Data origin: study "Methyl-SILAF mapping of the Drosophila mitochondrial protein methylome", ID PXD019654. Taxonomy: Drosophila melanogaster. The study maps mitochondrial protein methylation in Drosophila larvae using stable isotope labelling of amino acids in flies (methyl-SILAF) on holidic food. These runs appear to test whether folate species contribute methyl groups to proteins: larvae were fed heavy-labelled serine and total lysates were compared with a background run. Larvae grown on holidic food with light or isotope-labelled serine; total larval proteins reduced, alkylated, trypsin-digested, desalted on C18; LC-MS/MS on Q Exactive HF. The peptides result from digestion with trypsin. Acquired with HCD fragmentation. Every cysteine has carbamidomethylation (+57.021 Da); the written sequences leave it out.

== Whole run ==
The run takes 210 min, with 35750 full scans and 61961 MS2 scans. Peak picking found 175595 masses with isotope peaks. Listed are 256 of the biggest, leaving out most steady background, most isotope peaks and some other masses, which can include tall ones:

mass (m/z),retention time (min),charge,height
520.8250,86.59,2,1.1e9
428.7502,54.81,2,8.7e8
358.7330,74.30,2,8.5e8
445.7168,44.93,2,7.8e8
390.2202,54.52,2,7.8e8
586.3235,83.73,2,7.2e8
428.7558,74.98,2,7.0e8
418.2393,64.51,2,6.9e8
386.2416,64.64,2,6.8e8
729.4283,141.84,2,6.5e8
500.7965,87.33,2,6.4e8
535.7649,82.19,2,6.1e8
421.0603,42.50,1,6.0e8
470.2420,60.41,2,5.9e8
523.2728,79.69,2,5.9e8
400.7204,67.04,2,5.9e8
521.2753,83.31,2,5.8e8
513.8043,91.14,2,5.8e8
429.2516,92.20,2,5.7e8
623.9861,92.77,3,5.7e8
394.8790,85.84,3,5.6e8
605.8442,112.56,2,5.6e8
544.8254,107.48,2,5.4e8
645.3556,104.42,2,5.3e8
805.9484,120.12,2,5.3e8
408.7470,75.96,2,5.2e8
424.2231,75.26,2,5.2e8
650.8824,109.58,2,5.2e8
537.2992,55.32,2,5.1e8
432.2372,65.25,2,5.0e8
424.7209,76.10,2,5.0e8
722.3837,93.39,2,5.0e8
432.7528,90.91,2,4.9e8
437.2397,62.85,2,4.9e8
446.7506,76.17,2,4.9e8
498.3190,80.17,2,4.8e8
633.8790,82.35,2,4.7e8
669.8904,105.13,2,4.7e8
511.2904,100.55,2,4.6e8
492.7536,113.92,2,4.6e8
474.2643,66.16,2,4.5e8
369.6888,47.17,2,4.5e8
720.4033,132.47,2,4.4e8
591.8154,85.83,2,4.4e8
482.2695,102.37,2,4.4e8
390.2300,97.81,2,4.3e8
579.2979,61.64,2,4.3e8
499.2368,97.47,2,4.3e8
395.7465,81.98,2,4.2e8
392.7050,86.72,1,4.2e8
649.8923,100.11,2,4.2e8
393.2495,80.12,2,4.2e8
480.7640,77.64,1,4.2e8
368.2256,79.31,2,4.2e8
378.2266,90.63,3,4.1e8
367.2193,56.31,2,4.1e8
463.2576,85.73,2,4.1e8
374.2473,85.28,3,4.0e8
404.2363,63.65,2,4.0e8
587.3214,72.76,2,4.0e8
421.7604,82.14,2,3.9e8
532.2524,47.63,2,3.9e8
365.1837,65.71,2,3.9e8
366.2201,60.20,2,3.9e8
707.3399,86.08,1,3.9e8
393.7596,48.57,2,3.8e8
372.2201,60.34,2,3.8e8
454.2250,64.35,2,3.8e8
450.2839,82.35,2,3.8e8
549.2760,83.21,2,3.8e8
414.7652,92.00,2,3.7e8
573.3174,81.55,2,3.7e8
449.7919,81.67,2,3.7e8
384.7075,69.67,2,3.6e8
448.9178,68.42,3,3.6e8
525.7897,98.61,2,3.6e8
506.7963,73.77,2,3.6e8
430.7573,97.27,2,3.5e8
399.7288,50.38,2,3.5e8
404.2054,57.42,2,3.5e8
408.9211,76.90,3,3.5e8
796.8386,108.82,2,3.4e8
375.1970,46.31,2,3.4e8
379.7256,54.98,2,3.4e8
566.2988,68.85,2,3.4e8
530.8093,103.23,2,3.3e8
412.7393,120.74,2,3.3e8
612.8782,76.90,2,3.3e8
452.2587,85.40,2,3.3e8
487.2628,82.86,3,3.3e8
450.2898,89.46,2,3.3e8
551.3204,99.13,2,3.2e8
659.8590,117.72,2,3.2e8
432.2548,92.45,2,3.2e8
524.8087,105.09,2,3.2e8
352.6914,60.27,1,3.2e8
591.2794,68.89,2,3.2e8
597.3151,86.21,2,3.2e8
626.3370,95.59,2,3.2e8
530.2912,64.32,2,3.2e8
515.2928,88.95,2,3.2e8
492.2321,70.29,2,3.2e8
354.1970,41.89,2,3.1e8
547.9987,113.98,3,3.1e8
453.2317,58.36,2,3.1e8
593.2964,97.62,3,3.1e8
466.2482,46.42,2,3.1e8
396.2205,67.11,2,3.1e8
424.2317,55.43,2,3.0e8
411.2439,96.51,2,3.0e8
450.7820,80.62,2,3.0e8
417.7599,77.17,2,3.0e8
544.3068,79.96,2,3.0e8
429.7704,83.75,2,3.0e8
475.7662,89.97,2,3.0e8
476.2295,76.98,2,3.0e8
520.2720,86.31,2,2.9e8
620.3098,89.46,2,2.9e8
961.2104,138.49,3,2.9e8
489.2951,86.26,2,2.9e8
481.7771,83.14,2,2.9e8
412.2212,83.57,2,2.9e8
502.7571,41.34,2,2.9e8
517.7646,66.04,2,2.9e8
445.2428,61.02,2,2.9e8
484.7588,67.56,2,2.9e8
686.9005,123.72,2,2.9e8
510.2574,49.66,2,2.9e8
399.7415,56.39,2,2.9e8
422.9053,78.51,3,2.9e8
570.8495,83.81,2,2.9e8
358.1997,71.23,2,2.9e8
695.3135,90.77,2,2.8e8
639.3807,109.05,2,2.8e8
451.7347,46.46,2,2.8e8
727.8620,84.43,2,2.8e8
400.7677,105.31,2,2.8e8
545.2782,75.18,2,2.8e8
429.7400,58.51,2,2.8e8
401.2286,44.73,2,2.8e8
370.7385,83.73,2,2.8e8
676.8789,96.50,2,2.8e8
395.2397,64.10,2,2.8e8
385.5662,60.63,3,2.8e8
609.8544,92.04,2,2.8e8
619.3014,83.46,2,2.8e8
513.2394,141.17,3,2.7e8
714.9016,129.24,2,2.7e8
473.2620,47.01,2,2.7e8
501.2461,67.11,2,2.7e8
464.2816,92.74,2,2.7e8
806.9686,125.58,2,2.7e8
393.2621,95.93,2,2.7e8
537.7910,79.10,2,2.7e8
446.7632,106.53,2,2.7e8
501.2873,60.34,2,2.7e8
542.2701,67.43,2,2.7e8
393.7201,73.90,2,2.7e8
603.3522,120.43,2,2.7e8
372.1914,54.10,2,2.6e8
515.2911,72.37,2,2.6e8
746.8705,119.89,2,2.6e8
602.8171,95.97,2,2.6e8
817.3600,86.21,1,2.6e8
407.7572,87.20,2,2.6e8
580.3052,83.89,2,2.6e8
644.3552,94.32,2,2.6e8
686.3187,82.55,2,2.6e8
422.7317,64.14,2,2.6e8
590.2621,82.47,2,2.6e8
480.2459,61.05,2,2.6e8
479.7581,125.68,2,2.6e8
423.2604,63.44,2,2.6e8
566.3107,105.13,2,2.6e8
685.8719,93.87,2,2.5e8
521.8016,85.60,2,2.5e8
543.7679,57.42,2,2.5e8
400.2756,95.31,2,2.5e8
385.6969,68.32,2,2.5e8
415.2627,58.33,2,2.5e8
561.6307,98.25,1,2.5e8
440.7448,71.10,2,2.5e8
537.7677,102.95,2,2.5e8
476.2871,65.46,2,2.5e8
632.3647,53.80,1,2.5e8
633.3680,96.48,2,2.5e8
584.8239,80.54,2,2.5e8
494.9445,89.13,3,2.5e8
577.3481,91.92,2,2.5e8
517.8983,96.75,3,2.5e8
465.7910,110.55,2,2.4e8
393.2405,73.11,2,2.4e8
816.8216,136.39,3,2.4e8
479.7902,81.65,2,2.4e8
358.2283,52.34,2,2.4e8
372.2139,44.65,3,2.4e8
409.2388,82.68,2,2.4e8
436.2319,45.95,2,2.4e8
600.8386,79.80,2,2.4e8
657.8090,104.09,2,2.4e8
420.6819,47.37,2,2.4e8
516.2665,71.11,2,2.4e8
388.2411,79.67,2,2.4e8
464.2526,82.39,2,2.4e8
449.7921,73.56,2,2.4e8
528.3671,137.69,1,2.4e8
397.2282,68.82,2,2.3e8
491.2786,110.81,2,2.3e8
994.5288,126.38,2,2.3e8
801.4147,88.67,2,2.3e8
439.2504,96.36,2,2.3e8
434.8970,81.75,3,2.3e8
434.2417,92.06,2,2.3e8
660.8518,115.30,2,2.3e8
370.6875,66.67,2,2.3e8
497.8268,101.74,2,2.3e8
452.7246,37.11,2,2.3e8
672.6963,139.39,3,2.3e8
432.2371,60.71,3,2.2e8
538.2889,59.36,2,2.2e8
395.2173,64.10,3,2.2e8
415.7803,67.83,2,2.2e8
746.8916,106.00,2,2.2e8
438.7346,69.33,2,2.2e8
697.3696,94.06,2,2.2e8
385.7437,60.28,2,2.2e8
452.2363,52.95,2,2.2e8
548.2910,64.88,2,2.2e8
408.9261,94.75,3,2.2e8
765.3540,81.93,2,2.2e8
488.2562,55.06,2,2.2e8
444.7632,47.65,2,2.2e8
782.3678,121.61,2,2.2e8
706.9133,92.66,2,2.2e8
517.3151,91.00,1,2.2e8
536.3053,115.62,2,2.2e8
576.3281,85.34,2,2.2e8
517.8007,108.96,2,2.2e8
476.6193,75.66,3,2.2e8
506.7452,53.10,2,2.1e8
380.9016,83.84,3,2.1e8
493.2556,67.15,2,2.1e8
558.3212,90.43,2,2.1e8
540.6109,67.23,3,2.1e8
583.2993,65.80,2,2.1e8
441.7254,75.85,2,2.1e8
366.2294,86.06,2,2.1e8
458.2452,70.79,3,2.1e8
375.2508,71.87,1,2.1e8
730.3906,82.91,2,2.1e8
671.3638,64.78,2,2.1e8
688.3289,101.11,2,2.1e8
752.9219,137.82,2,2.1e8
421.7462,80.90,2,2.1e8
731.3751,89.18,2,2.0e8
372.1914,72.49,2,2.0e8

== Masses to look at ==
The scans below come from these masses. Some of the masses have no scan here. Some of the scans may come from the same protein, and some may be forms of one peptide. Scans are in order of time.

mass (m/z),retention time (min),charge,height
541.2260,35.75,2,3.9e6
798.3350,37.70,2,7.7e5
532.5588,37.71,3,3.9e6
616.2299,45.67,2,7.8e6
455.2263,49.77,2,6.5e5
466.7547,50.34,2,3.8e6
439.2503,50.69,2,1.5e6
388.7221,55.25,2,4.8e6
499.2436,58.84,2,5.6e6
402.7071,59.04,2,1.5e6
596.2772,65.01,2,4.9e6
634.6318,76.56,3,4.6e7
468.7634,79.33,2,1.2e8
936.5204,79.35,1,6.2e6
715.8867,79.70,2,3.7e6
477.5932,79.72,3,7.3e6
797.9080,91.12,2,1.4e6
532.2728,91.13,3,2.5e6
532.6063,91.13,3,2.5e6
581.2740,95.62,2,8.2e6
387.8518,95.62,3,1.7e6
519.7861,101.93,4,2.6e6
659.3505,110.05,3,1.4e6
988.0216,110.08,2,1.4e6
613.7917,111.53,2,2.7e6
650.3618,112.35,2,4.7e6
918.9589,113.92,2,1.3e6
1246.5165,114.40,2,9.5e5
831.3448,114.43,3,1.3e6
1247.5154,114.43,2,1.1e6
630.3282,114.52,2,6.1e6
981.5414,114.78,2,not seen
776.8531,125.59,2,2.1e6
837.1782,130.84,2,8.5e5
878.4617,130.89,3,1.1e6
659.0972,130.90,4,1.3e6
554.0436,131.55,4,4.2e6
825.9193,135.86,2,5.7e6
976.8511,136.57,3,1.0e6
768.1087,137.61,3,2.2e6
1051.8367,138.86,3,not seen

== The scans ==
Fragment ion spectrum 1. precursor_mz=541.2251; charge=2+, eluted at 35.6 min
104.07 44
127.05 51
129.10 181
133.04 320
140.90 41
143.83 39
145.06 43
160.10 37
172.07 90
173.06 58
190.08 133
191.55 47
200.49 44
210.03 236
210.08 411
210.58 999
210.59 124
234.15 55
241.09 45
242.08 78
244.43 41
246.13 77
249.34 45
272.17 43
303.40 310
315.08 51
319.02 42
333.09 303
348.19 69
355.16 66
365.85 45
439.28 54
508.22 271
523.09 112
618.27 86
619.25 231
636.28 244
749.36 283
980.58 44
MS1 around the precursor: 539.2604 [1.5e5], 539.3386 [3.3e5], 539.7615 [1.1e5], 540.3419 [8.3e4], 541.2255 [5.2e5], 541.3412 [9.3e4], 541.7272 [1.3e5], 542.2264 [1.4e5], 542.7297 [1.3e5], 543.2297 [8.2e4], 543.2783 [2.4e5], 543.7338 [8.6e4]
Putative IDs:
- DGCIQCNSK [0.99]
Fragment ions: 129.10 = y1-H2O, 133.04 = imm(C(cam)), 145.06 = a2, 173.06 = b2, 234.15 = y2, 315.08 = b3-H2O, 333.09 = b3, 348.19 = y3, 508.22 = y4, 618.27 = y5-H2O, 619.25 = y5-NH3, 636.28 = y5, 749.36 = y6

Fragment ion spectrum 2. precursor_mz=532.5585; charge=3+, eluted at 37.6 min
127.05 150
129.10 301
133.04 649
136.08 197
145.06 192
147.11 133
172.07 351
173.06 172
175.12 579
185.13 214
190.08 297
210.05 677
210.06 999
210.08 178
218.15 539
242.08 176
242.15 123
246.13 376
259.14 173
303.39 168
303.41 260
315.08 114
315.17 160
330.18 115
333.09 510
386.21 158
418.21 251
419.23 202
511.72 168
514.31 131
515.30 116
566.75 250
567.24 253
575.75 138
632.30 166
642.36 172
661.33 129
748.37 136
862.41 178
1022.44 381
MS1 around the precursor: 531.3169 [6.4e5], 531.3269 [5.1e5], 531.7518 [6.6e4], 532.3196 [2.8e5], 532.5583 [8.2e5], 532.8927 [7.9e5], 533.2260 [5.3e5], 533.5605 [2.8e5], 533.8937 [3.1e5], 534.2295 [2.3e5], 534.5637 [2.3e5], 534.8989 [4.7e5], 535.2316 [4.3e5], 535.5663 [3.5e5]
Against scan 1, the neutral mass is about 514.22 Da heavier. The peaks in common include scan 1's b2 and b3. Shifted by that mass: scan 1's y2 to 748.37 (y6 here), y3 to 862.41 (y7 here), y4 to 1022.44 (y8 here).
Putative IDs:
- DGCIQCNSKDNER [0.99]
Fragment ions: 133.04 = imm(C(cam)), 145.06 = a2, 173.06 = b2, 175.12 = y1, 315.08 = b3-H2O, 333.09 = b3, 418.21 = y3, 511.72 = y8++, 566.75 = y9-H2O++, 567.24 = y9-NH3++, 575.75 = y9++, 632.30 = y10++, 661.33 = y5, 748.37 = y6, 862.41 = y7, 1022.44 = y8

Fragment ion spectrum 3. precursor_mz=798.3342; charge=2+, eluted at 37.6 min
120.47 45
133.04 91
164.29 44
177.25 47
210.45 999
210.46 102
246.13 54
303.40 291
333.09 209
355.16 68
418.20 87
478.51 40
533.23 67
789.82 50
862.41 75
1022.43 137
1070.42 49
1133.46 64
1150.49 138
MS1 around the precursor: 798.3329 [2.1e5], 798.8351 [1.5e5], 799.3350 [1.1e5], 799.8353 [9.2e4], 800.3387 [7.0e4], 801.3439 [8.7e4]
Same neutral mass as scan 2, in a different charge state and at about the same time. Shared peaks include scan 2's b3, y3, y7 and y8.
Putative IDs:
- DGCIQCNSKDNER [0.99]
Fragment ions: 133.04 = imm(C(cam)), 333.09 = b3, 418.20 = y3, 533.23 = y4, 789.82 = p-NH3++, 862.41 = y7, 1022.43 = y8, 1133.46 = y9-NH3, 1150.49 = y9

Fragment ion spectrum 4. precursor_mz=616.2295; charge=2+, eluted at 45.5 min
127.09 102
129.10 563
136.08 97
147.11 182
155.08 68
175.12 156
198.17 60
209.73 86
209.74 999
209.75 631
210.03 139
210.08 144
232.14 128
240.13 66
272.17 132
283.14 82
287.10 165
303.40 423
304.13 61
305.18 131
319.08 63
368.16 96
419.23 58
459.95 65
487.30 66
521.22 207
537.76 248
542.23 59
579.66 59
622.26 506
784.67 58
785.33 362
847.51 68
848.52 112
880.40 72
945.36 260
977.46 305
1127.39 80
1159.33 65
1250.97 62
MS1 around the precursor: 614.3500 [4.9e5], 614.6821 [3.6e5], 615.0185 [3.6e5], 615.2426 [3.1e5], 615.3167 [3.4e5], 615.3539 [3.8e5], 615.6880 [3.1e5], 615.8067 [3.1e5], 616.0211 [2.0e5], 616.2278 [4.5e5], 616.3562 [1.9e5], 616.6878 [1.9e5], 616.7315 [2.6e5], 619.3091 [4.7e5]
Putative IDs:
- DGNCYTCEGR [0.99]
Fragment ions: 136.08 = imm(Y), 175.12 = y1, 232.14 = y2, 287.10 = b3, 521.22 = y4, 622.26 = y5, 785.33 = y6, 945.36 = y7

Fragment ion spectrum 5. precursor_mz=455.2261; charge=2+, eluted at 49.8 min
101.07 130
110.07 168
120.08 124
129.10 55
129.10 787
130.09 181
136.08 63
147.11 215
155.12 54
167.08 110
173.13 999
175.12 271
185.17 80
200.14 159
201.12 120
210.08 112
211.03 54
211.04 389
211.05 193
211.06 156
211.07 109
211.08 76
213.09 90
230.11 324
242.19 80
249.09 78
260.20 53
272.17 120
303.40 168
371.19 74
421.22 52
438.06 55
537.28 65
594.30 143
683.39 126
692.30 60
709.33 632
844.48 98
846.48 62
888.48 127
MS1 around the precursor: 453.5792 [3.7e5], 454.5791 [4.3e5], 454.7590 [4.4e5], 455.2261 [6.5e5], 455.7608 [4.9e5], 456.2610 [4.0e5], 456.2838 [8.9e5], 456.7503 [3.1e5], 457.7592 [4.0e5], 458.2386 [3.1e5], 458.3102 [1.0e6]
Putative IDs:
- TVDGSFQR [0.98]
Fragment ions: 101.07 = imm(Q), 120.08 = imm(F), 173.13 = a2, 175.12 = y1, 201.12 = b2, 537.28 = y4, 594.30 = y5, 692.30 = y6-NH3, 709.33 = y6

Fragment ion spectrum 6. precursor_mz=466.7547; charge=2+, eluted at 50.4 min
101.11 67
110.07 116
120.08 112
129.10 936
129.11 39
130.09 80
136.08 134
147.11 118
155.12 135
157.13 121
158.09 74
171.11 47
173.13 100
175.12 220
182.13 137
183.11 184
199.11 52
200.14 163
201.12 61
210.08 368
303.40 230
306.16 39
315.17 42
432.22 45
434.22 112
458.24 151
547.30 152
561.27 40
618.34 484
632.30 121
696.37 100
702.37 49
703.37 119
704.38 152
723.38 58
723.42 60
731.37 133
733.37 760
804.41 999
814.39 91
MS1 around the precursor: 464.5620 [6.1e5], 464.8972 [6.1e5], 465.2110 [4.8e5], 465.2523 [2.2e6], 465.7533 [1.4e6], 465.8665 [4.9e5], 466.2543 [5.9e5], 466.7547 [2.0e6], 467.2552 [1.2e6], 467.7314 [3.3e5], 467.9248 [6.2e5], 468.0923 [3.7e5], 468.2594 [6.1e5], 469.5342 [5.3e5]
Putative IDs:
- KADALQMR [0.99]
Fragment ions: 101.11 = a1, 158.09 = y1-NH3, 175.12 = y1, 182.13 = b2-H2O, 183.11 = b2-NH3, 200.14 = b2, 306.16 = y2, 315.17 = b3, 434.22 = y3, 458.24 = p-NH3++, 547.30 = y4, 618.34 = y5, 733.37 = y6, 804.41 = y7

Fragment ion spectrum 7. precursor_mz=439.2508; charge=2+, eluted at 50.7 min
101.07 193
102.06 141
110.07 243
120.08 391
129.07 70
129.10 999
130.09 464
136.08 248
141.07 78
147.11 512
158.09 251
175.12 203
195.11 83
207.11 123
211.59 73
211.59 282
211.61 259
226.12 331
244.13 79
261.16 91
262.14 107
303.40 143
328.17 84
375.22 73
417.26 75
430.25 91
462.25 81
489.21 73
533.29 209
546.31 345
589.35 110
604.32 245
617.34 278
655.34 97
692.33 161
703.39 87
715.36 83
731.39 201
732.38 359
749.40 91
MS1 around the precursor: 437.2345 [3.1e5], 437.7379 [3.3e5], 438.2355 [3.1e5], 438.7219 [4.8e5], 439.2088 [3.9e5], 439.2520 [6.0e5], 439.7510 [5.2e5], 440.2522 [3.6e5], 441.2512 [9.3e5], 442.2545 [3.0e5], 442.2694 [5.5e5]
Putative IDs:
- RLFEANK [0.98]
Fragment ions: 102.06 = imm(E), 120.08 = imm(F), 129.10 = y1-H2O, 130.09 = y1-NH3, 147.11 = y1, 244.13 = y2-NH3, 261.16 = y2, 417.26 = b3, 430.25 = p-H2O++, 546.31 = b4, 589.35 = a5, 617.34 = b5, 703.39 = a6, 731.39 = b6

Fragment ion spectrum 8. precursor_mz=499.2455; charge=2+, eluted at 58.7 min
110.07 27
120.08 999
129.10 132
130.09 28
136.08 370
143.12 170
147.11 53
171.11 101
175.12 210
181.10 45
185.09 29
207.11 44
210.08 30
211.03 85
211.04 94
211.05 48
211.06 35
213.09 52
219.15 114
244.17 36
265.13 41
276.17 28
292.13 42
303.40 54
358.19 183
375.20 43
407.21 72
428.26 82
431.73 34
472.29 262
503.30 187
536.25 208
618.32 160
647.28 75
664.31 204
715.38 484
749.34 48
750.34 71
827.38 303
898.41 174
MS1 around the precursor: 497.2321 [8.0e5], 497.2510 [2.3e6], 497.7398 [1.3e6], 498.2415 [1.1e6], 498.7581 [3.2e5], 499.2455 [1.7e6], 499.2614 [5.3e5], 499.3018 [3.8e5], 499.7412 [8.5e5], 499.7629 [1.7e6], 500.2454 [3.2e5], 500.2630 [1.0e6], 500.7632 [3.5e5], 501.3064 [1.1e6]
Putative IDs:
- VAYQEMTR [0.99]
Fragment ions: 136.08 = imm(Y), 143.12 = a2, 171.11 = b2, 175.12 = y1, 276.17 = y2, 407.21 = y3, 536.25 = y4, 647.28 = y5-NH3, 664.31 = y5, 827.38 = y6, 898.41 = y7

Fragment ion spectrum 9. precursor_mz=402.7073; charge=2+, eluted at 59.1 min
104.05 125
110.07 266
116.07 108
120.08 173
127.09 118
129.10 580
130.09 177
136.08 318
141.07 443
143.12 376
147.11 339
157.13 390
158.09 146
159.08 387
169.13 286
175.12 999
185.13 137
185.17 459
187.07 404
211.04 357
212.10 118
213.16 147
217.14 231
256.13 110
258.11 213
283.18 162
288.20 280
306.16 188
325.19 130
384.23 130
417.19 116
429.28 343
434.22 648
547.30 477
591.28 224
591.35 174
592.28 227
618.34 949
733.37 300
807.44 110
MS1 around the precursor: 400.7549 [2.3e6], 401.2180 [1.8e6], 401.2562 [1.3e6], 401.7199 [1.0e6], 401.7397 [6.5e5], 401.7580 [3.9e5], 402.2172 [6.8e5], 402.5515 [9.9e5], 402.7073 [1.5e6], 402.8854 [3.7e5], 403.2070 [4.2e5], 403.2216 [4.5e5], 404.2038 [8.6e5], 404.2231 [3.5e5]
Compared with scan 6, the neutral mass is about 128.09 Da lighter. Recurring here: scan 6's y1, y2, y3, y4, y5 and y6. Shifted by that mass: that scan's b3 to 187.07 (b2 here).
Putative IDs:
- ADALQMR [0.99]
Fragment ions: 104.05 = imm(M), 157.13 = int. AL-CO, 158.09 = y1-NH3, 159.08 = a2, 175.12 = y1, 185.13 = int. AL, 187.07 = b2, 258.11 = b3, 306.16 = y2, 417.19 = y3-NH3, 434.22 = y3, 547.30 = y4, 618.34 = y5, 733.37 = y6

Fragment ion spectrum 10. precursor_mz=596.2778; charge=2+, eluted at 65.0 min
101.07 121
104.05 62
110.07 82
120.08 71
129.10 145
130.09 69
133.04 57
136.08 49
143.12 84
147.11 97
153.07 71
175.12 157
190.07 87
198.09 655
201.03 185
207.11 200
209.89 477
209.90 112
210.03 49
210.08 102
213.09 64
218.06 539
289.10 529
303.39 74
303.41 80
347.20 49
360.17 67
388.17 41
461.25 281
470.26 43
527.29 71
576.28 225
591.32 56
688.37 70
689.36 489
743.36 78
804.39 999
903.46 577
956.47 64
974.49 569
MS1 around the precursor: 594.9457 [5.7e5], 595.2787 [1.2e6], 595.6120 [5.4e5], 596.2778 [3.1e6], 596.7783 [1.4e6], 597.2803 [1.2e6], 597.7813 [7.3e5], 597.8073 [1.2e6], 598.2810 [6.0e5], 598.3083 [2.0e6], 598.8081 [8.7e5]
Putative IDs:
- GCAVDLDNATR [0.99]
Fragment ions: 133.04 = imm(C(cam)), 175.12 = y1, 190.07 = a2, 218.06 = b2, 289.10 = b3, 347.20 = y3, 360.17 = a4, 388.17 = b4, 461.25 = y4, 576.28 = y5, 689.36 = y6, 804.39 = y7, 903.46 = y8, 974.49 = y9

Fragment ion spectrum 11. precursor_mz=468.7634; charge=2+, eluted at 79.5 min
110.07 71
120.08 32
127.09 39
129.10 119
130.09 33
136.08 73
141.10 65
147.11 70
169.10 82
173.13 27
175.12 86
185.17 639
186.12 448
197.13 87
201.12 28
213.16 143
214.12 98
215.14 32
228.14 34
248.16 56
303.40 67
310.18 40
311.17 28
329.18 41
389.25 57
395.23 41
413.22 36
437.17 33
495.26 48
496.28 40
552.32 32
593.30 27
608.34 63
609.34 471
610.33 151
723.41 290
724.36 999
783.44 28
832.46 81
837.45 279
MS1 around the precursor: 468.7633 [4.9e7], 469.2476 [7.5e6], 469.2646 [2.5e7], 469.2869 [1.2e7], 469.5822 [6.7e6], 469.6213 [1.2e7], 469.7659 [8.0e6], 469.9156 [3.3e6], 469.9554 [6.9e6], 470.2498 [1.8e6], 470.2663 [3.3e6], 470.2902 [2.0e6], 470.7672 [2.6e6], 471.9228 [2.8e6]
Putative IDs:
- VLDGYTIR [0.95]
Fragment ions: 136.08 = imm(Y), 175.12 = y1, 185.17 = a2, 197.13 = int. TI-H2O, 213.16 = b2, 215.14 = int. TI, 310.18 = b3-H2O, 389.25 = y3, 437.17 = int. DGYT, 552.32 = y4, 609.34 = y5, 724.36 = y6, 837.45 = y7

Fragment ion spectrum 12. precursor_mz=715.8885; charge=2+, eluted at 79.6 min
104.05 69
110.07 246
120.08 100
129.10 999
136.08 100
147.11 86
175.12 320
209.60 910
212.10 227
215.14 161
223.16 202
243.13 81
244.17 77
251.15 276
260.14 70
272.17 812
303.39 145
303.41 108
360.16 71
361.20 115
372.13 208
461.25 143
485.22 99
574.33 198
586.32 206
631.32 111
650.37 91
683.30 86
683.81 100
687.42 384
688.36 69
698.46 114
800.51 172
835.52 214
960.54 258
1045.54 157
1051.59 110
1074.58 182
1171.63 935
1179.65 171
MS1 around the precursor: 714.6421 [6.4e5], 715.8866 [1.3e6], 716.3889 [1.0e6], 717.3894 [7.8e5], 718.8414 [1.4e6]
Putative IDs:
- MKPNCILINTAR [0.99]
Fragment ions: 104.05 = imm(M), 175.12 = y1, 260.14 = b2, 372.13 = int. PNC, 461.25 = y4, 485.22 = int. PNCI, 574.33 = y5, 586.32 = y10++, 650.37 = y11++, 687.42 = y6, 800.51 = y7, 960.54 = y8, 1074.58 = y9, 1171.63 = y10

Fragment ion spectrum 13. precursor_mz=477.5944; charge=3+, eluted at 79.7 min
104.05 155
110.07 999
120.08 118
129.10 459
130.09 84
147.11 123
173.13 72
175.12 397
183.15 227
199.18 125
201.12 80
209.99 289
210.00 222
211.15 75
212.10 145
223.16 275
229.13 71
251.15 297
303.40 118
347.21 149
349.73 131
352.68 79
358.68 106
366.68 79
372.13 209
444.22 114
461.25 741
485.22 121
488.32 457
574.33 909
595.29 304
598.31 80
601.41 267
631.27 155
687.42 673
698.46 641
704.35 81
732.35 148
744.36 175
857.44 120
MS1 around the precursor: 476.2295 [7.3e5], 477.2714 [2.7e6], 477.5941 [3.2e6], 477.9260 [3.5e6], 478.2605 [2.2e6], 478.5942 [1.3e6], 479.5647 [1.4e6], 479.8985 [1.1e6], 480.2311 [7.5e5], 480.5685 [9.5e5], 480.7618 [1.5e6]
The same neutral mass as scan 12, in a different charge state and at about the same time. The peaks in common include that scan's y1, y4, y5 and y6.
Putative IDs:
- MKPNCILINTAR [0.99]
Fragment ions: 104.05 = imm(M), 175.12 = y1, 229.13 = y2-NH3, 347.21 = y3, 372.13 = int. PNC, 444.22 = y4-NH3, 461.25 = y4, 485.22 = int. PNCI, 574.33 = y5, 598.31 = int. PNCIL, 631.27 = b5, 687.42 = y6, 744.36 = b6, 857.44 = b7
Likely co-fragmented peptide: HLQTDHPLSIIR (3+, m/z 477.27): 251.15 = b2, 488.32 = y4, 595.29 = b5, 601.41 = y5, 698.46 = y6, 732.35 = b6

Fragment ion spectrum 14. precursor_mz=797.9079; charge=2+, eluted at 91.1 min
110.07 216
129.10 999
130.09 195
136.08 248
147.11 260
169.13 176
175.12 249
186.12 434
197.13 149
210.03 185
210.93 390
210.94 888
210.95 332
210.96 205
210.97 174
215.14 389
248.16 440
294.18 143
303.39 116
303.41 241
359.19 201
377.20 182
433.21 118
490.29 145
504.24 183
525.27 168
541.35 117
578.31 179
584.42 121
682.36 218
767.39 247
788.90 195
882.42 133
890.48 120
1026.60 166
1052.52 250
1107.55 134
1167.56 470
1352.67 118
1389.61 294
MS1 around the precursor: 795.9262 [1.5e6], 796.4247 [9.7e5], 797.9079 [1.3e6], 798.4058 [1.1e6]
Putative IDs:
- ELGKDGLDNYLETK [0.99]
Fragment ions: 129.10 = y1-H2O, 130.09 = y1-NH3, 136.08 = imm(Y), 147.11 = y1, 215.14 = a2, 248.16 = y2, 359.19 = y3-H2O, 377.20 = y3, 490.29 = y4, 525.27 = b5-H2O, 767.39 = y6, 788.90 = p-H2O++, 882.42 = y7, 1052.52 = y9, 1167.56 = y10, 1352.67 = y12

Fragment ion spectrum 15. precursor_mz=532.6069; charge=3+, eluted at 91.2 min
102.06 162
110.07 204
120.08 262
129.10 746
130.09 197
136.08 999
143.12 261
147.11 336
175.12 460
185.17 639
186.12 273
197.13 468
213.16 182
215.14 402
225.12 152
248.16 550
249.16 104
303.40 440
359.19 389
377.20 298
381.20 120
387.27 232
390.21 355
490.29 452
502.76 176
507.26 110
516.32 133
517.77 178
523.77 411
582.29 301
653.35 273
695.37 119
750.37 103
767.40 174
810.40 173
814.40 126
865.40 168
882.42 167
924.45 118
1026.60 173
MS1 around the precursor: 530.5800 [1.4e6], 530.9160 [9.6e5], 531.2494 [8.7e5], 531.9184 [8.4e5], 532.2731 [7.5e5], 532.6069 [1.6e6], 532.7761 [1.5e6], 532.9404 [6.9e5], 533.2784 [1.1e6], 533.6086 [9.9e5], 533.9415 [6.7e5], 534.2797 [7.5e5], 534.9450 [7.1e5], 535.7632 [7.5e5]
Putative IDs:
- ELGKDGLDNYLETK isolated at M+1 [0.99]
Fragment ions: 102.06 = a1, 129.10 = y1-H2O, 130.09 = y1-NH3, 136.08 = imm(Y), 147.11 = y1, 186.12 = int. GK, 215.14 = a2, 225.12 = b2-H2O, 248.16 = y2, 359.19 = y3-H2O, 377.20 = y3, 490.29 = y4, 582.29 = b6-H2O, 653.35 = y5, 695.37 = b7-H2O, 750.37 = y6-NH3, 767.40 = y6, 810.40 = b8-H2O, 865.40 = y7-NH3, 882.42 = y7, 924.45 = b9-H2O

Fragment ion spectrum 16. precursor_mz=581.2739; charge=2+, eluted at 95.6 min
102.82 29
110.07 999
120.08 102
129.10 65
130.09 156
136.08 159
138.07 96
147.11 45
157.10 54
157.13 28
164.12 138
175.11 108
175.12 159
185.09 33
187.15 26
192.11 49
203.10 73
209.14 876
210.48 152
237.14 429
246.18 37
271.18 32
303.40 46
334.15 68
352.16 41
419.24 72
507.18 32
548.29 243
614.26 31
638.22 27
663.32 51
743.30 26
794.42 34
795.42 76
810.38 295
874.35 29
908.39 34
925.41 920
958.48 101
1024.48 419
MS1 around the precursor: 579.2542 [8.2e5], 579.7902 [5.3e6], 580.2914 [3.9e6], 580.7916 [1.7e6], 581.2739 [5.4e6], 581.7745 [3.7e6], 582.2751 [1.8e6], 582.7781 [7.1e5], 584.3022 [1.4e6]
Putative IDs:
- HVDFDEMLR [0.99]
Fragment ions: 110.07 = imm(H), 120.08 = imm(F), 175.12 = y1, 209.14 = a2, 237.14 = b2, 271.18 = y2-NH3, 334.15 = b3-H2O, 352.16 = b3, 419.24 = y3, 507.18 = int. DFDE, 548.29 = y4, 614.26 = b5, 663.32 = y5, 743.30 = b6, 810.38 = y6, 874.35 = b7, 908.39 = y7-NH3, 925.41 = y7, 1024.48 = y8

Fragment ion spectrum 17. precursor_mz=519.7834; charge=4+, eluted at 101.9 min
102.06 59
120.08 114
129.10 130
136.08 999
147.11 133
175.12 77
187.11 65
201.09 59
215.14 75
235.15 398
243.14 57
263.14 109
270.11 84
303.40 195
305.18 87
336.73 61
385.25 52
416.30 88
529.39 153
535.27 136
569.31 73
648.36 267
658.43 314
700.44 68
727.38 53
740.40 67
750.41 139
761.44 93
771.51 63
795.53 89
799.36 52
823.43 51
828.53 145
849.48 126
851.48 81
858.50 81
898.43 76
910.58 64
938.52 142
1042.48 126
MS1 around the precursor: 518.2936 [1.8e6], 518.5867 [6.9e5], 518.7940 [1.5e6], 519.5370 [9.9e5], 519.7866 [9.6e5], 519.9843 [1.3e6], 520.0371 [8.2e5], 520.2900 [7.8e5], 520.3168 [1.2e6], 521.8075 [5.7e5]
Putative IDs:
- VYVTRPDVDDSGLELLRK isolated at M+1 [0.90]
Fragment ions: 102.06 = imm(E), 129.10 = y1-H2O, 136.08 = imm(Y), 147.11 = y1, 215.14 = int. LE-CO, 235.15 = a2, 243.14 = int. LE, 263.14 = b2, 416.30 = y3, 529.39 = y4, 658.43 = y5, 771.51 = y6, 828.53 = y7

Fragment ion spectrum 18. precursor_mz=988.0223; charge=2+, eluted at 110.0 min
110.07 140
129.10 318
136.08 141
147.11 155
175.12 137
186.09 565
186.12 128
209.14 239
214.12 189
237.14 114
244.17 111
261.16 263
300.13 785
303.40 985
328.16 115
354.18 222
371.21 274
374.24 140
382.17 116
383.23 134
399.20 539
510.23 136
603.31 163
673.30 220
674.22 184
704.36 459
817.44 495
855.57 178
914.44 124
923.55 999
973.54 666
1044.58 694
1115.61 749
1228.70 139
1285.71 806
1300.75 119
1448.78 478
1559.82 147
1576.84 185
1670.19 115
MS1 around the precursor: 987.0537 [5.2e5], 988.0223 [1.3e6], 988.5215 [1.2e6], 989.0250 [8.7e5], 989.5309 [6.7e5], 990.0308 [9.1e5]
Putative IDs:
- ANNVQYGLAAGVITNDINK [0.99]
Fragment ions: 129.10 = y1-H2O, 136.08 = imm(Y), 147.11 = y1, 186.09 = b2, 186.12 = int. NV-CO, 214.12 = int. NV, 261.16 = y2, 300.13 = b3, 328.16 = int. NNV, 371.21 = a4, 374.24 = y3, 382.17 = b4-NH3, 399.20 = b4, 510.23 = b5-NH3, 603.31 = y5, 673.30 = b6-NH3, 704.36 = y6, 817.44 = y7, 914.44 = b9-NH3, 973.54 = y9, 1044.58 = y10, 1115.61 = y11, 1228.70 = y12, 1285.71 = y13, 1448.78 = y14, 1559.82 = y15-NH3, 1576.84 = y15

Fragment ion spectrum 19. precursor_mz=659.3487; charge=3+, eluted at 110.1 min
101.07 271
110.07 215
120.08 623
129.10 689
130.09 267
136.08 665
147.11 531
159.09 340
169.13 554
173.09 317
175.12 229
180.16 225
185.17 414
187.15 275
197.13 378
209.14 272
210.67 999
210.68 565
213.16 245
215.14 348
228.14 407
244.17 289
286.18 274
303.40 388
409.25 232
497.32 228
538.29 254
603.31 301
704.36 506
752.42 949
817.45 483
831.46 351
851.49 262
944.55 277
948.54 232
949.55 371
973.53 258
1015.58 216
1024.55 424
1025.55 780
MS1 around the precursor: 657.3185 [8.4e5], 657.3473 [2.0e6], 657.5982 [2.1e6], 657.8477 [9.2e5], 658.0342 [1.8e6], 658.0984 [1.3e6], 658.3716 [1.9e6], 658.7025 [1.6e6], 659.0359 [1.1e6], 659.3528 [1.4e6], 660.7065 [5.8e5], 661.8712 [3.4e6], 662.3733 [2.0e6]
Putative IDs:
- ANNVQYGLAAGVITNDINK isolated at M+1 [0.70]
- AN(deam)NVQYGLAAGVITNDINK [0.15]
- ANN(deam)VQYGLAAGVITNDINK [0.05]
Fragment ions (top candidate): 101.07 = imm(Q), 129.10 = y1-H2O, 130.09 = y1-NH3, 136.08 = imm(Y), 147.11 = y1, 603.31 = y5, 704.36 = y6, 817.45 = y7, 973.53 = y9

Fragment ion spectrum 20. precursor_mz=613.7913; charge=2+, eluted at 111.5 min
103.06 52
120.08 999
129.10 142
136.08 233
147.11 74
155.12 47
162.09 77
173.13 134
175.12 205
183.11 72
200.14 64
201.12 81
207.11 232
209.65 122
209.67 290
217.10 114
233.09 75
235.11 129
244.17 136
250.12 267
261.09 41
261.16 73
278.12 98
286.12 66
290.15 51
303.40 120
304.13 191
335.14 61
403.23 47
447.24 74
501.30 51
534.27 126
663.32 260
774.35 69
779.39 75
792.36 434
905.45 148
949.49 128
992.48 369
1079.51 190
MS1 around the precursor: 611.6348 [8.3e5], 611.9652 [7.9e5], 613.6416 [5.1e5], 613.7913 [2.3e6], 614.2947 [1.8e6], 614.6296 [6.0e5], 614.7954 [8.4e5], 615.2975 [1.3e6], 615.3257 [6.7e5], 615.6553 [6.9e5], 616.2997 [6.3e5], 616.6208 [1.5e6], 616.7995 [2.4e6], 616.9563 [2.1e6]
Putative IDs:
- FSSLEEMIDR [0.99]
Fragment ions: 120.08 = imm(F), 173.13 = int. SL-CO, 175.12 = y1, 183.11 = int. SL-H2O, 201.12 = int. SL, 207.11 = a2, 217.10 = b2-H2O, 235.11 = b2, 290.15 = y2, 304.13 = b3-H2O, 403.23 = y3, 534.27 = y4, 663.32 = y5, 774.35 = y6-H2O, 792.36 = y6, 905.45 = y7, 992.48 = y8, 1079.51 = y9
Likely co-fragmented peptide: NYGINFAWNK (2+, m/z 613.81): 147.11 = y1, 261.16 = y2, 278.12 = b2, 335.14 = b3, 447.24 = y3, 779.39 = y6, 949.49 = y8

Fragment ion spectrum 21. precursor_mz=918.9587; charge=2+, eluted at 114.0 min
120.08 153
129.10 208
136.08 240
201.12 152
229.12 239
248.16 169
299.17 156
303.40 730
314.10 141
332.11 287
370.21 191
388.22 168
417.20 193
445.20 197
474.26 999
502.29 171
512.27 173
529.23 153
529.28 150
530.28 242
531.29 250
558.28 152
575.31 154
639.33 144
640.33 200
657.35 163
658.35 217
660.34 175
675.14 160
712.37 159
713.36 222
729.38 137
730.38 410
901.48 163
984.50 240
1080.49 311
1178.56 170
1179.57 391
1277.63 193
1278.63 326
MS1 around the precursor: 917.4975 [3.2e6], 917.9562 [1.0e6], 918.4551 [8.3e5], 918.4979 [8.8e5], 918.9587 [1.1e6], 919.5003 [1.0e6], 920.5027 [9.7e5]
Putative IDs:
- ESDLIVVCCALTPETK isolated at M+2 [0.90]
Fragment ions: 129.10 = y1-H2O, 248.16 = y2, 314.10 = b3-H2O, 332.11 = b3, 417.20 = a4, 445.20 = b4, 474.26 = y4, 530.28 = a5, 531.29 = a5 13C, 558.28 = b5, 575.31 = y5, 657.35 = b6, 658.35 = b6 13C, 1178.56 = y10, 1179.57 = y10 13C, 1277.63 = y11, 1278.63 = y11 13C

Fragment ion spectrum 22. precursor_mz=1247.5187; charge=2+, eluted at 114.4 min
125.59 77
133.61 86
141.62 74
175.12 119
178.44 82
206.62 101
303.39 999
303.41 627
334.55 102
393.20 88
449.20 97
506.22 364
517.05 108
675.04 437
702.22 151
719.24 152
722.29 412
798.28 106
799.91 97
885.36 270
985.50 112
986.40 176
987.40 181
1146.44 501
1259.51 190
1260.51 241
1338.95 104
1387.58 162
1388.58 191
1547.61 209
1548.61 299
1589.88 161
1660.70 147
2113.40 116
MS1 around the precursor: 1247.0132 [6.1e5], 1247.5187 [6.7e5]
Putative IDs:
- NSCNNELLCQLCTYSEGCNR isolated at M+2 [0.99]
Fragment ions: 175.12 = y1, 449.20 = y3, 506.22 = y4, 702.22 = b6-NH3, 719.24 = b6, 722.29 = y6, 885.36 = y7, 986.40 = y8, 987.40 = y8 13C, 1146.44 = y9, 1259.51 = y10, 1260.51 = y10 13C, 1387.58 = y11, 1388.58 = y11 13C, 1547.61 = y12, 1548.61 = y12 13C, 1660.70 = y13

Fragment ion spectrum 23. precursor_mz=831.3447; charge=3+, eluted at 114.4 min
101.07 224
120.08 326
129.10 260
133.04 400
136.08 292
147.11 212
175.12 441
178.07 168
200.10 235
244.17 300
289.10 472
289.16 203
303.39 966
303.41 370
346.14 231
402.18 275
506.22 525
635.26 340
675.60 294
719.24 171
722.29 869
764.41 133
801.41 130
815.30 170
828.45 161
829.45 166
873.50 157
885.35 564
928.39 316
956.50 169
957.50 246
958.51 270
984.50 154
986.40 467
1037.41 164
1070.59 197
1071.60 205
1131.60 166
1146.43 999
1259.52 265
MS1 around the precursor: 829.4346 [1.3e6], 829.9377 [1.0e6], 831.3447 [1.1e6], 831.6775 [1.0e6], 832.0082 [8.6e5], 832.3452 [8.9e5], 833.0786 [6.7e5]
Putative IDs:
- NSCNNELLCQLCTYSEGCNR [0.99]
Fragment ions: 101.07 = imm(Q), 133.04 = imm(C(cam)), 136.08 = imm(Y), 175.12 = y1, 289.10 = int. CQ, 289.16 = y2, 402.18 = int. LCQ, 506.22 = y4, 635.26 = y5, 719.24 = b6, 722.29 = y6, 815.30 = b7-NH3, 885.35 = y7, 928.39 = b8-NH3, 986.40 = y8, 1146.43 = y9, 1259.52 = y10

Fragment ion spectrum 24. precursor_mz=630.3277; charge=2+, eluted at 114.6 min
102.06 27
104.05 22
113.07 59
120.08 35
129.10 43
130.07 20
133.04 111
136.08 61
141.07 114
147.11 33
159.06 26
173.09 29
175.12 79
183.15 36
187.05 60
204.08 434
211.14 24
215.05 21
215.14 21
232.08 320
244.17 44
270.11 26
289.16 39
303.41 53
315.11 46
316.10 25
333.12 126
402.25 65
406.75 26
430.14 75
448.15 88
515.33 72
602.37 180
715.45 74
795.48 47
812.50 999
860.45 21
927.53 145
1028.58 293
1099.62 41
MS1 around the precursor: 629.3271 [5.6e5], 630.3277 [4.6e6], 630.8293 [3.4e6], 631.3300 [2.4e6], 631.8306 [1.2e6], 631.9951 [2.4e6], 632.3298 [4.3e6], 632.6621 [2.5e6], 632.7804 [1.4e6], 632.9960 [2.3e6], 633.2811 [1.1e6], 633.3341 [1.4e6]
Putative IDs:
- CATDPLSLLNR [0.99]
Fragment ions: 133.04 = a1, 173.09 = int. AT, 175.12 = y1, 183.15 = int. PL-CO, 204.08 = a2, 211.14 = int. PL, 232.08 = b2, 289.16 = y2, 315.11 = b3-H2O, 333.12 = b3, 402.25 = y3, 406.75 = y7++, 430.14 = b4-H2O, 448.15 = b4, 515.33 = y4, 602.37 = y5, 715.45 = y6, 795.48 = y7-NH3, 812.50 = y7, 927.53 = y8, 1028.58 = y9, 1099.62 = y10

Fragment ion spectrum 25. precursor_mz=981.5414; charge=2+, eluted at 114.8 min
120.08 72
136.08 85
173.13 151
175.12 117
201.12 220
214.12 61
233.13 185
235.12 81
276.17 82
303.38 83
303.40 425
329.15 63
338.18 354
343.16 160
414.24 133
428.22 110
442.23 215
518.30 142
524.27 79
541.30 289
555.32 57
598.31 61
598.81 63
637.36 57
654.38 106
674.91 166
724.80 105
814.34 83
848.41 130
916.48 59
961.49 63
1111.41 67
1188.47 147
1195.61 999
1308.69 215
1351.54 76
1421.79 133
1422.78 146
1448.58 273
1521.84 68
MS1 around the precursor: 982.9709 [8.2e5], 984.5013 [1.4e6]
Putative IDs:
- LDNVVILPHIGSADIETR [0.99]
Fragment ions: 175.12 = y1, 201.12 = a2, 214.12 = int. NV, 235.12 = int. PH, 276.17 = y2, 329.15 = int. DNV, 343.16 = b3, 414.24 = a4, 428.22 = int. DNVV, 442.23 = b4, 518.30 = y4, 524.27 = b5-NH3, 541.30 = b5, 598.31 = y11++, 598.81 = y11++ 13C, 637.36 = b6-NH3, 654.38 = b6, 848.41 = y8, 916.48 = y17-NH3++, 961.49 = y9, 1195.61 = y11, 1308.69 = y12, 1421.79 = y13, 1422.78 = y13 13C

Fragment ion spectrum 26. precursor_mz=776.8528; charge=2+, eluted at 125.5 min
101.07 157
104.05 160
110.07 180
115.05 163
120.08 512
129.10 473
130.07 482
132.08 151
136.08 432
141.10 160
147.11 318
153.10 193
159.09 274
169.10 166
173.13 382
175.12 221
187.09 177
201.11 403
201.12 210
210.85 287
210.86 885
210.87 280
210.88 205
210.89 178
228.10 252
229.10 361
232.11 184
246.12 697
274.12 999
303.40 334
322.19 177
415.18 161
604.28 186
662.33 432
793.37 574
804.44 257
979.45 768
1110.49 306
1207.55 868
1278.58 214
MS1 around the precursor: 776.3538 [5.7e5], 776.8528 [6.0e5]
Putative IDs:
- SWAPMWMCGQGLK isolated at M+1 [0.99]
Fragment ions: 101.07 = imm(Q), 104.05 = imm(M), 129.10 = y1-H2O, 141.10 = int. AP-CO, 147.11 = y1, 159.09 = imm(W), 169.10 = int. AP, 201.11 = int. PM-CO, 229.10 = int. PM, 246.12 = a2, 274.12 = b2, 415.18 = int. PMW, 604.28 = y10++, 662.33 = y6, 793.37 = y7, 979.45 = y8, 1110.49 = y9, 1207.55 = y10, 1278.58 = y11

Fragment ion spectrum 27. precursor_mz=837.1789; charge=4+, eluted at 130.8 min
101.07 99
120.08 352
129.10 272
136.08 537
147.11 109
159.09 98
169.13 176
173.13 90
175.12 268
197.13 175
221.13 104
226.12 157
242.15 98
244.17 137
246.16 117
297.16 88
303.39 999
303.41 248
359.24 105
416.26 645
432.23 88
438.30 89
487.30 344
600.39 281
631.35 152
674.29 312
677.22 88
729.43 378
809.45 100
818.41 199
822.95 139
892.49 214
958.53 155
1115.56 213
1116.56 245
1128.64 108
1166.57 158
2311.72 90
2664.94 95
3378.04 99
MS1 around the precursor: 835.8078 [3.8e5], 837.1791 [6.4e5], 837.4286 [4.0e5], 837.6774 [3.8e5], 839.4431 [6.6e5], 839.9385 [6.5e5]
Putative IDs:
- TKKDNVAGVTLPVFESYQDGSDTYELAGLAR isolated at M+1 [0.60]
- TKKDN(deam)VAGVTLPVFESYQDGSDTYELAGLAR [0.30]
Fragment ions (top candidate): 101.07 = imm(Q), 120.08 = imm(F), 136.08 = imm(Y), 169.13 = int. PV-CO, 175.12 = y1, 197.13 = int. PV, 242.15 = int. LAG, 246.16 = y2, 359.24 = y3, 416.26 = y4, 487.30 = y5, 600.39 = y6, 729.43 = y7, 818.41 = b23+++, 892.49 = y8, 1115.56 = p+++

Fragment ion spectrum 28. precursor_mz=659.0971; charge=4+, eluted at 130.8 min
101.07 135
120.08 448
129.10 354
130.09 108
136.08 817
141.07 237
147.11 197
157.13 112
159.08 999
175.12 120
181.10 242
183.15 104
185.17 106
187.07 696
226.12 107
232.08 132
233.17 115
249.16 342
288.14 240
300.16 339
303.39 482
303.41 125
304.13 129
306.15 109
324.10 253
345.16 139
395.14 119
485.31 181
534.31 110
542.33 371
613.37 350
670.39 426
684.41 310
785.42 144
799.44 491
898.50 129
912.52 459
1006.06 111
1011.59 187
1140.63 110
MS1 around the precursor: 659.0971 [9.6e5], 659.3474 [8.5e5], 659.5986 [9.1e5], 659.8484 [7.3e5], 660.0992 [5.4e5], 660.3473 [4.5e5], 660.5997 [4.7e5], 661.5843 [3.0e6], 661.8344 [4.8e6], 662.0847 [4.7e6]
Putative IDs:
- DALYCALTDKVDKEVLDAAGPQLK [0.99]
Fragment ions: 101.07 = imm(Q), 129.10 = y1-H2O, 130.09 = y1-NH3, 136.08 = imm(Y), 147.11 = y1, 159.08 = a2, 187.07 = b2, 226.12 = int. PQ, 232.08 = int. CA, 300.16 = b3, 324.10 = int. YC, 345.16 = int. CAL, 395.14 = int. YCA, 485.31 = y4, 542.33 = y5, 613.37 = y6, 684.41 = y7, 799.44 = y8, 912.52 = y9, 1006.06 = y19++, 1011.59 = y10, 1140.63 = y11

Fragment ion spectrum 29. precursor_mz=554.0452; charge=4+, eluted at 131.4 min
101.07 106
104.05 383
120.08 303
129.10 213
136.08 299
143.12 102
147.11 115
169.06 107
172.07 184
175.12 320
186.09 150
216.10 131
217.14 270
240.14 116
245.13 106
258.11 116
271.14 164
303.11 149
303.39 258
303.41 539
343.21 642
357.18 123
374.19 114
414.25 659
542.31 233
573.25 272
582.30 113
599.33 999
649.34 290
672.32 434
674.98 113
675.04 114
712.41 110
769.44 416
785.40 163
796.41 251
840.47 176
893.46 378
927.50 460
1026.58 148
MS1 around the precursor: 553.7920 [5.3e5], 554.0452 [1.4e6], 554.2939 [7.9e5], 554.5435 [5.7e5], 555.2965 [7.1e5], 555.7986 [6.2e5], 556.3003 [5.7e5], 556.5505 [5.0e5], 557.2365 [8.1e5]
Putative IDs: unidentified

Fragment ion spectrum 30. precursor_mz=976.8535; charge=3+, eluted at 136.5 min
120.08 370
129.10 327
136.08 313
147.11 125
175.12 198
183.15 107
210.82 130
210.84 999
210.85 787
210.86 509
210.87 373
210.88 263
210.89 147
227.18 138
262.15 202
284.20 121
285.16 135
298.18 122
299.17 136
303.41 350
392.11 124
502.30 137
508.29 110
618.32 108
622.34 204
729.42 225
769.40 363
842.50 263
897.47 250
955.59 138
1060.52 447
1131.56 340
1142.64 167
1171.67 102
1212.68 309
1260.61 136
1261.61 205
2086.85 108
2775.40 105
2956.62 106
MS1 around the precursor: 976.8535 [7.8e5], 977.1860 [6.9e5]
Putative IDs:
- SKASEILLLSEPLSAQEAYQFNFVSR isolated at M+1 [0.98]
Fragment ions: 120.08 = imm(F), 136.08 = imm(Y), 175.12 = y1, 262.15 = y2, 298.18 = int. PLS, 508.29 = y4, 622.34 = y5, 729.42 = b7, 769.40 = y6, 842.50 = b8, 897.47 = y7, 955.59 = b9, 1060.52 = y8, 1131.56 = y9, 1171.67 = b11, 1260.61 = y10, 1261.61 = y10 13C

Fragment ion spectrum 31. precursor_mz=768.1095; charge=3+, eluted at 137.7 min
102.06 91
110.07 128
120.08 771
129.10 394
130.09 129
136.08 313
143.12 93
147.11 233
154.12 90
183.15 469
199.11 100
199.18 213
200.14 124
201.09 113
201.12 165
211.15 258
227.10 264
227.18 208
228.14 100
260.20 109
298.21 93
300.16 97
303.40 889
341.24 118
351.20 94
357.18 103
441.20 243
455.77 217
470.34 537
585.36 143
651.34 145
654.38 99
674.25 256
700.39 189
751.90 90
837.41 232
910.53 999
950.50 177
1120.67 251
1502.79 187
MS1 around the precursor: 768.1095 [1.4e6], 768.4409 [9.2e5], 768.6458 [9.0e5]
Putative IDs:
- ILAAGLDVTTPEPLPIDDPLLK isolated at M+1 [0.90]
Fragment ions: 102.06 = imm(E), 129.10 = y1-H2O, 130.09 = y1-NH3, 147.11 = y1, 199.18 = a2, 227.18 = b2, 260.20 = y2, 298.21 = b3, 300.16 = int. TTP, 357.18 = int. AGLD, 441.20 = int. PIDD, 455.77 = y8++, 470.34 = y4, 585.36 = y5, 651.34 = int. PLPIDD, 654.38 = b7, 700.39 = y6, 910.53 = y8, 1120.67 = y10

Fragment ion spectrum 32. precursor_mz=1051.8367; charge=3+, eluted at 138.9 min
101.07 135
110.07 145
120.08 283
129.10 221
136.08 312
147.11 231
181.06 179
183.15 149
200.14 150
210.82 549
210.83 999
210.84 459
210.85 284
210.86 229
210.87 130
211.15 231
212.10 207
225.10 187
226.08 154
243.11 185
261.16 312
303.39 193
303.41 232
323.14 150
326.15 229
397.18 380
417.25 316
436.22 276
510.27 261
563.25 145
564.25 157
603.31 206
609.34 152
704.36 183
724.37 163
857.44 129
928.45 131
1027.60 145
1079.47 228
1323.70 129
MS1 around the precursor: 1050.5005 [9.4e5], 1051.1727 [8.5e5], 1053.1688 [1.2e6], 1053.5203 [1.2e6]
Putative IDs: no reliable match

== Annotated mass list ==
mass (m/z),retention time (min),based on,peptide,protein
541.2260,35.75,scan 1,DGCIQCNSK,LP18071p (F0JAP7)
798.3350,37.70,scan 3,DGCIQCNSKDNER,LP18071p (F0JAP7)
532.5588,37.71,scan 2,DGCIQCNSKDNER,LP18071p (F0JAP7)
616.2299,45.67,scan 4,DGNCYTCEGR,LP18071p (F0JAP7)
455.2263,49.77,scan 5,TVDGSFQR,LP18071p (F0JAP7)
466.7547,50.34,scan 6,KADALQMR,Vha36-1 (or a close relative)
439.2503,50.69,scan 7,RLFEANK,Glyoxylate reductase/hydroxypyruvate reductase (Q8MR05)
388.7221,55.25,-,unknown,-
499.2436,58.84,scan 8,VAYQEMTR,Dci
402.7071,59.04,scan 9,ADALQMR,Vha36-1 (or a close relative)
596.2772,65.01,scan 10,GCAVDLDNATR,LP18071p (F0JAP7)
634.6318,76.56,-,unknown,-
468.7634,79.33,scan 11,VLDGYTIR,LP18071p (F0JAP7)
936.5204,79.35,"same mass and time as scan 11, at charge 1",VLDGYTIR,LP18071p (F0JAP7)
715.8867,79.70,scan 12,MKPNCILINTAR,Glyoxylate reductase/hydroxypyruvate reductase (Q8MR05)
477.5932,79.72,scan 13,MKPNCILINTAR,Glyoxylate reductase/hydroxypyruvate reductase (Q8MR05)
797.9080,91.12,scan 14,ELGKDGLDNYLETK,"Uncharacterized protein, isoform B (A0A0B4K6I6)"
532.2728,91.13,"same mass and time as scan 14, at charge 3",ELGKDGLDNYLETK,"Uncharacterized protein, isoform B (A0A0B4K6I6)"
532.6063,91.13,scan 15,ELGKDGLDNYLETK isolated at M+1,"Uncharacterized protein, isoform B (A0A0B4K6I6)"
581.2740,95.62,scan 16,HVDFDEMLR,Glyoxylate reductase/hydroxypyruvate reductase (Q8MR05)
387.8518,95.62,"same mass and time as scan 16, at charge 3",HVDFDEMLR,Glyoxylate reductase/hydroxypyruvate reductase (Q8MR05)
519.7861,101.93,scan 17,VYVTRPDVDDSGLELLRK isolated at M+1,Glyoxylate reductase/hydroxypyruvate reductase (Q8MR05)
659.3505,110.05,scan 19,ANNVQYGLAAGVITNDINK isolated at M+1 (uncertain),"Uncharacterized protein, isoform B (A0A0B4K6I6)"
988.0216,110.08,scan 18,ANNVQYGLAAGVITNDINK,"Uncharacterized protein, isoform B (A0A0B4K6I6)"
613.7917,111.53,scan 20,FSSLEEMIDR,"Uncharacterized protein, isoform B (A0A0B4K6I6)"
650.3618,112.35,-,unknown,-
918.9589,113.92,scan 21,ESDLIVVCCALTPETK isolated at M+2,Glyoxylate reductase/hydroxypyruvate reductase (Q8MR05)
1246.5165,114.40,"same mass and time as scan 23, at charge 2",NSCNNELLCQLCTYSEGCNR,LP18071p (F0JAP7)
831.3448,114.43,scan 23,NSCNNELLCQLCTYSEGCNR,LP18071p (F0JAP7)
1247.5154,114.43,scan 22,NSCNNELLCQLCTYSEGCNR isolated at M+2,LP18071p (F0JAP7)
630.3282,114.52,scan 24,CATDPLSLLNR,LP18071p (F0JAP7)
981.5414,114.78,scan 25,LDNVVILPHIGSADIETR,Glyoxylate reductase/hydroxypyruvate reductase (Q8MR05)
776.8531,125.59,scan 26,SWAPMWMCGQGLK isolated at M+1,Glyoxylate reductase/hydroxypyruvate reductase (Q8MR05)
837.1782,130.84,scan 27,TKKDNVAGVTLPVFESYQDGSDTYELAGLAR isolated at M+1 (uncertain),Vha36-1
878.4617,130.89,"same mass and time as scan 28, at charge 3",DALYCALTDKVDKEVLDAAGPQLK,Glyoxylate reductase/hydroxypyruvate reductase (Q8MR05)
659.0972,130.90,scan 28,DALYCALTDKVDKEVLDAAGPQLK,Glyoxylate reductase/hydroxypyruvate reductase (Q8MR05)
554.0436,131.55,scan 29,unknown,-
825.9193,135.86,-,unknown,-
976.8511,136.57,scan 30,SKASEILLLSEPLSAQEAYQFNFVSR isolated at M+1,Dci
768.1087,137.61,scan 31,ILAAGLDVTTPEPLPIDDPLLK isolated at M+1,Glyoxylate reductase/hydroxypyruvate reductase (Q8MR05)
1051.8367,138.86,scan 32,unknown,-

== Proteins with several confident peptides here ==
- Scans 1, 2, 3, 4, 5, 10, 11, 22, 23 and 24: 8 peptides of LP18071p (CG15347-RB, F0JAP7). These scans cover residues 35-58, 71-109, 159-166 and 181-190 of its 229 residues.
- Scans 6, 9 and 27: 3 peptides of V-type proton ATPase subunit D 1 (Vha36-1, Q9V7D2). These scans cover residues 36-43 and 96-126 of its 246 residues. 2 of the peptides could also come from a close relative.
- Scans 7, 12, 13, 16, 17, 21, 25, 26, 28 and 31: 9 peptides of Glyoxylate reductase/hydroxypyruvate reductase (CG1236, Q8MR05). These scans cover residues 44-61, 87-110, 159-165, 174-186, 233-257, 268-279 and 297-336 of its 362 residues.
- Scans 8 and 30: 2 peptides of GH11143p (Dci, Q8MR61). These scans cover residues 37-44 and 163-188 of its 265 residues.
- Scans 14, 15, 18, 19 and 20: 3 peptides of Uncharacterized protein, isoform B (CT19744, A0A0B4K6I6). These scans cover residues 422-450 and 488-501 of its 508 residues.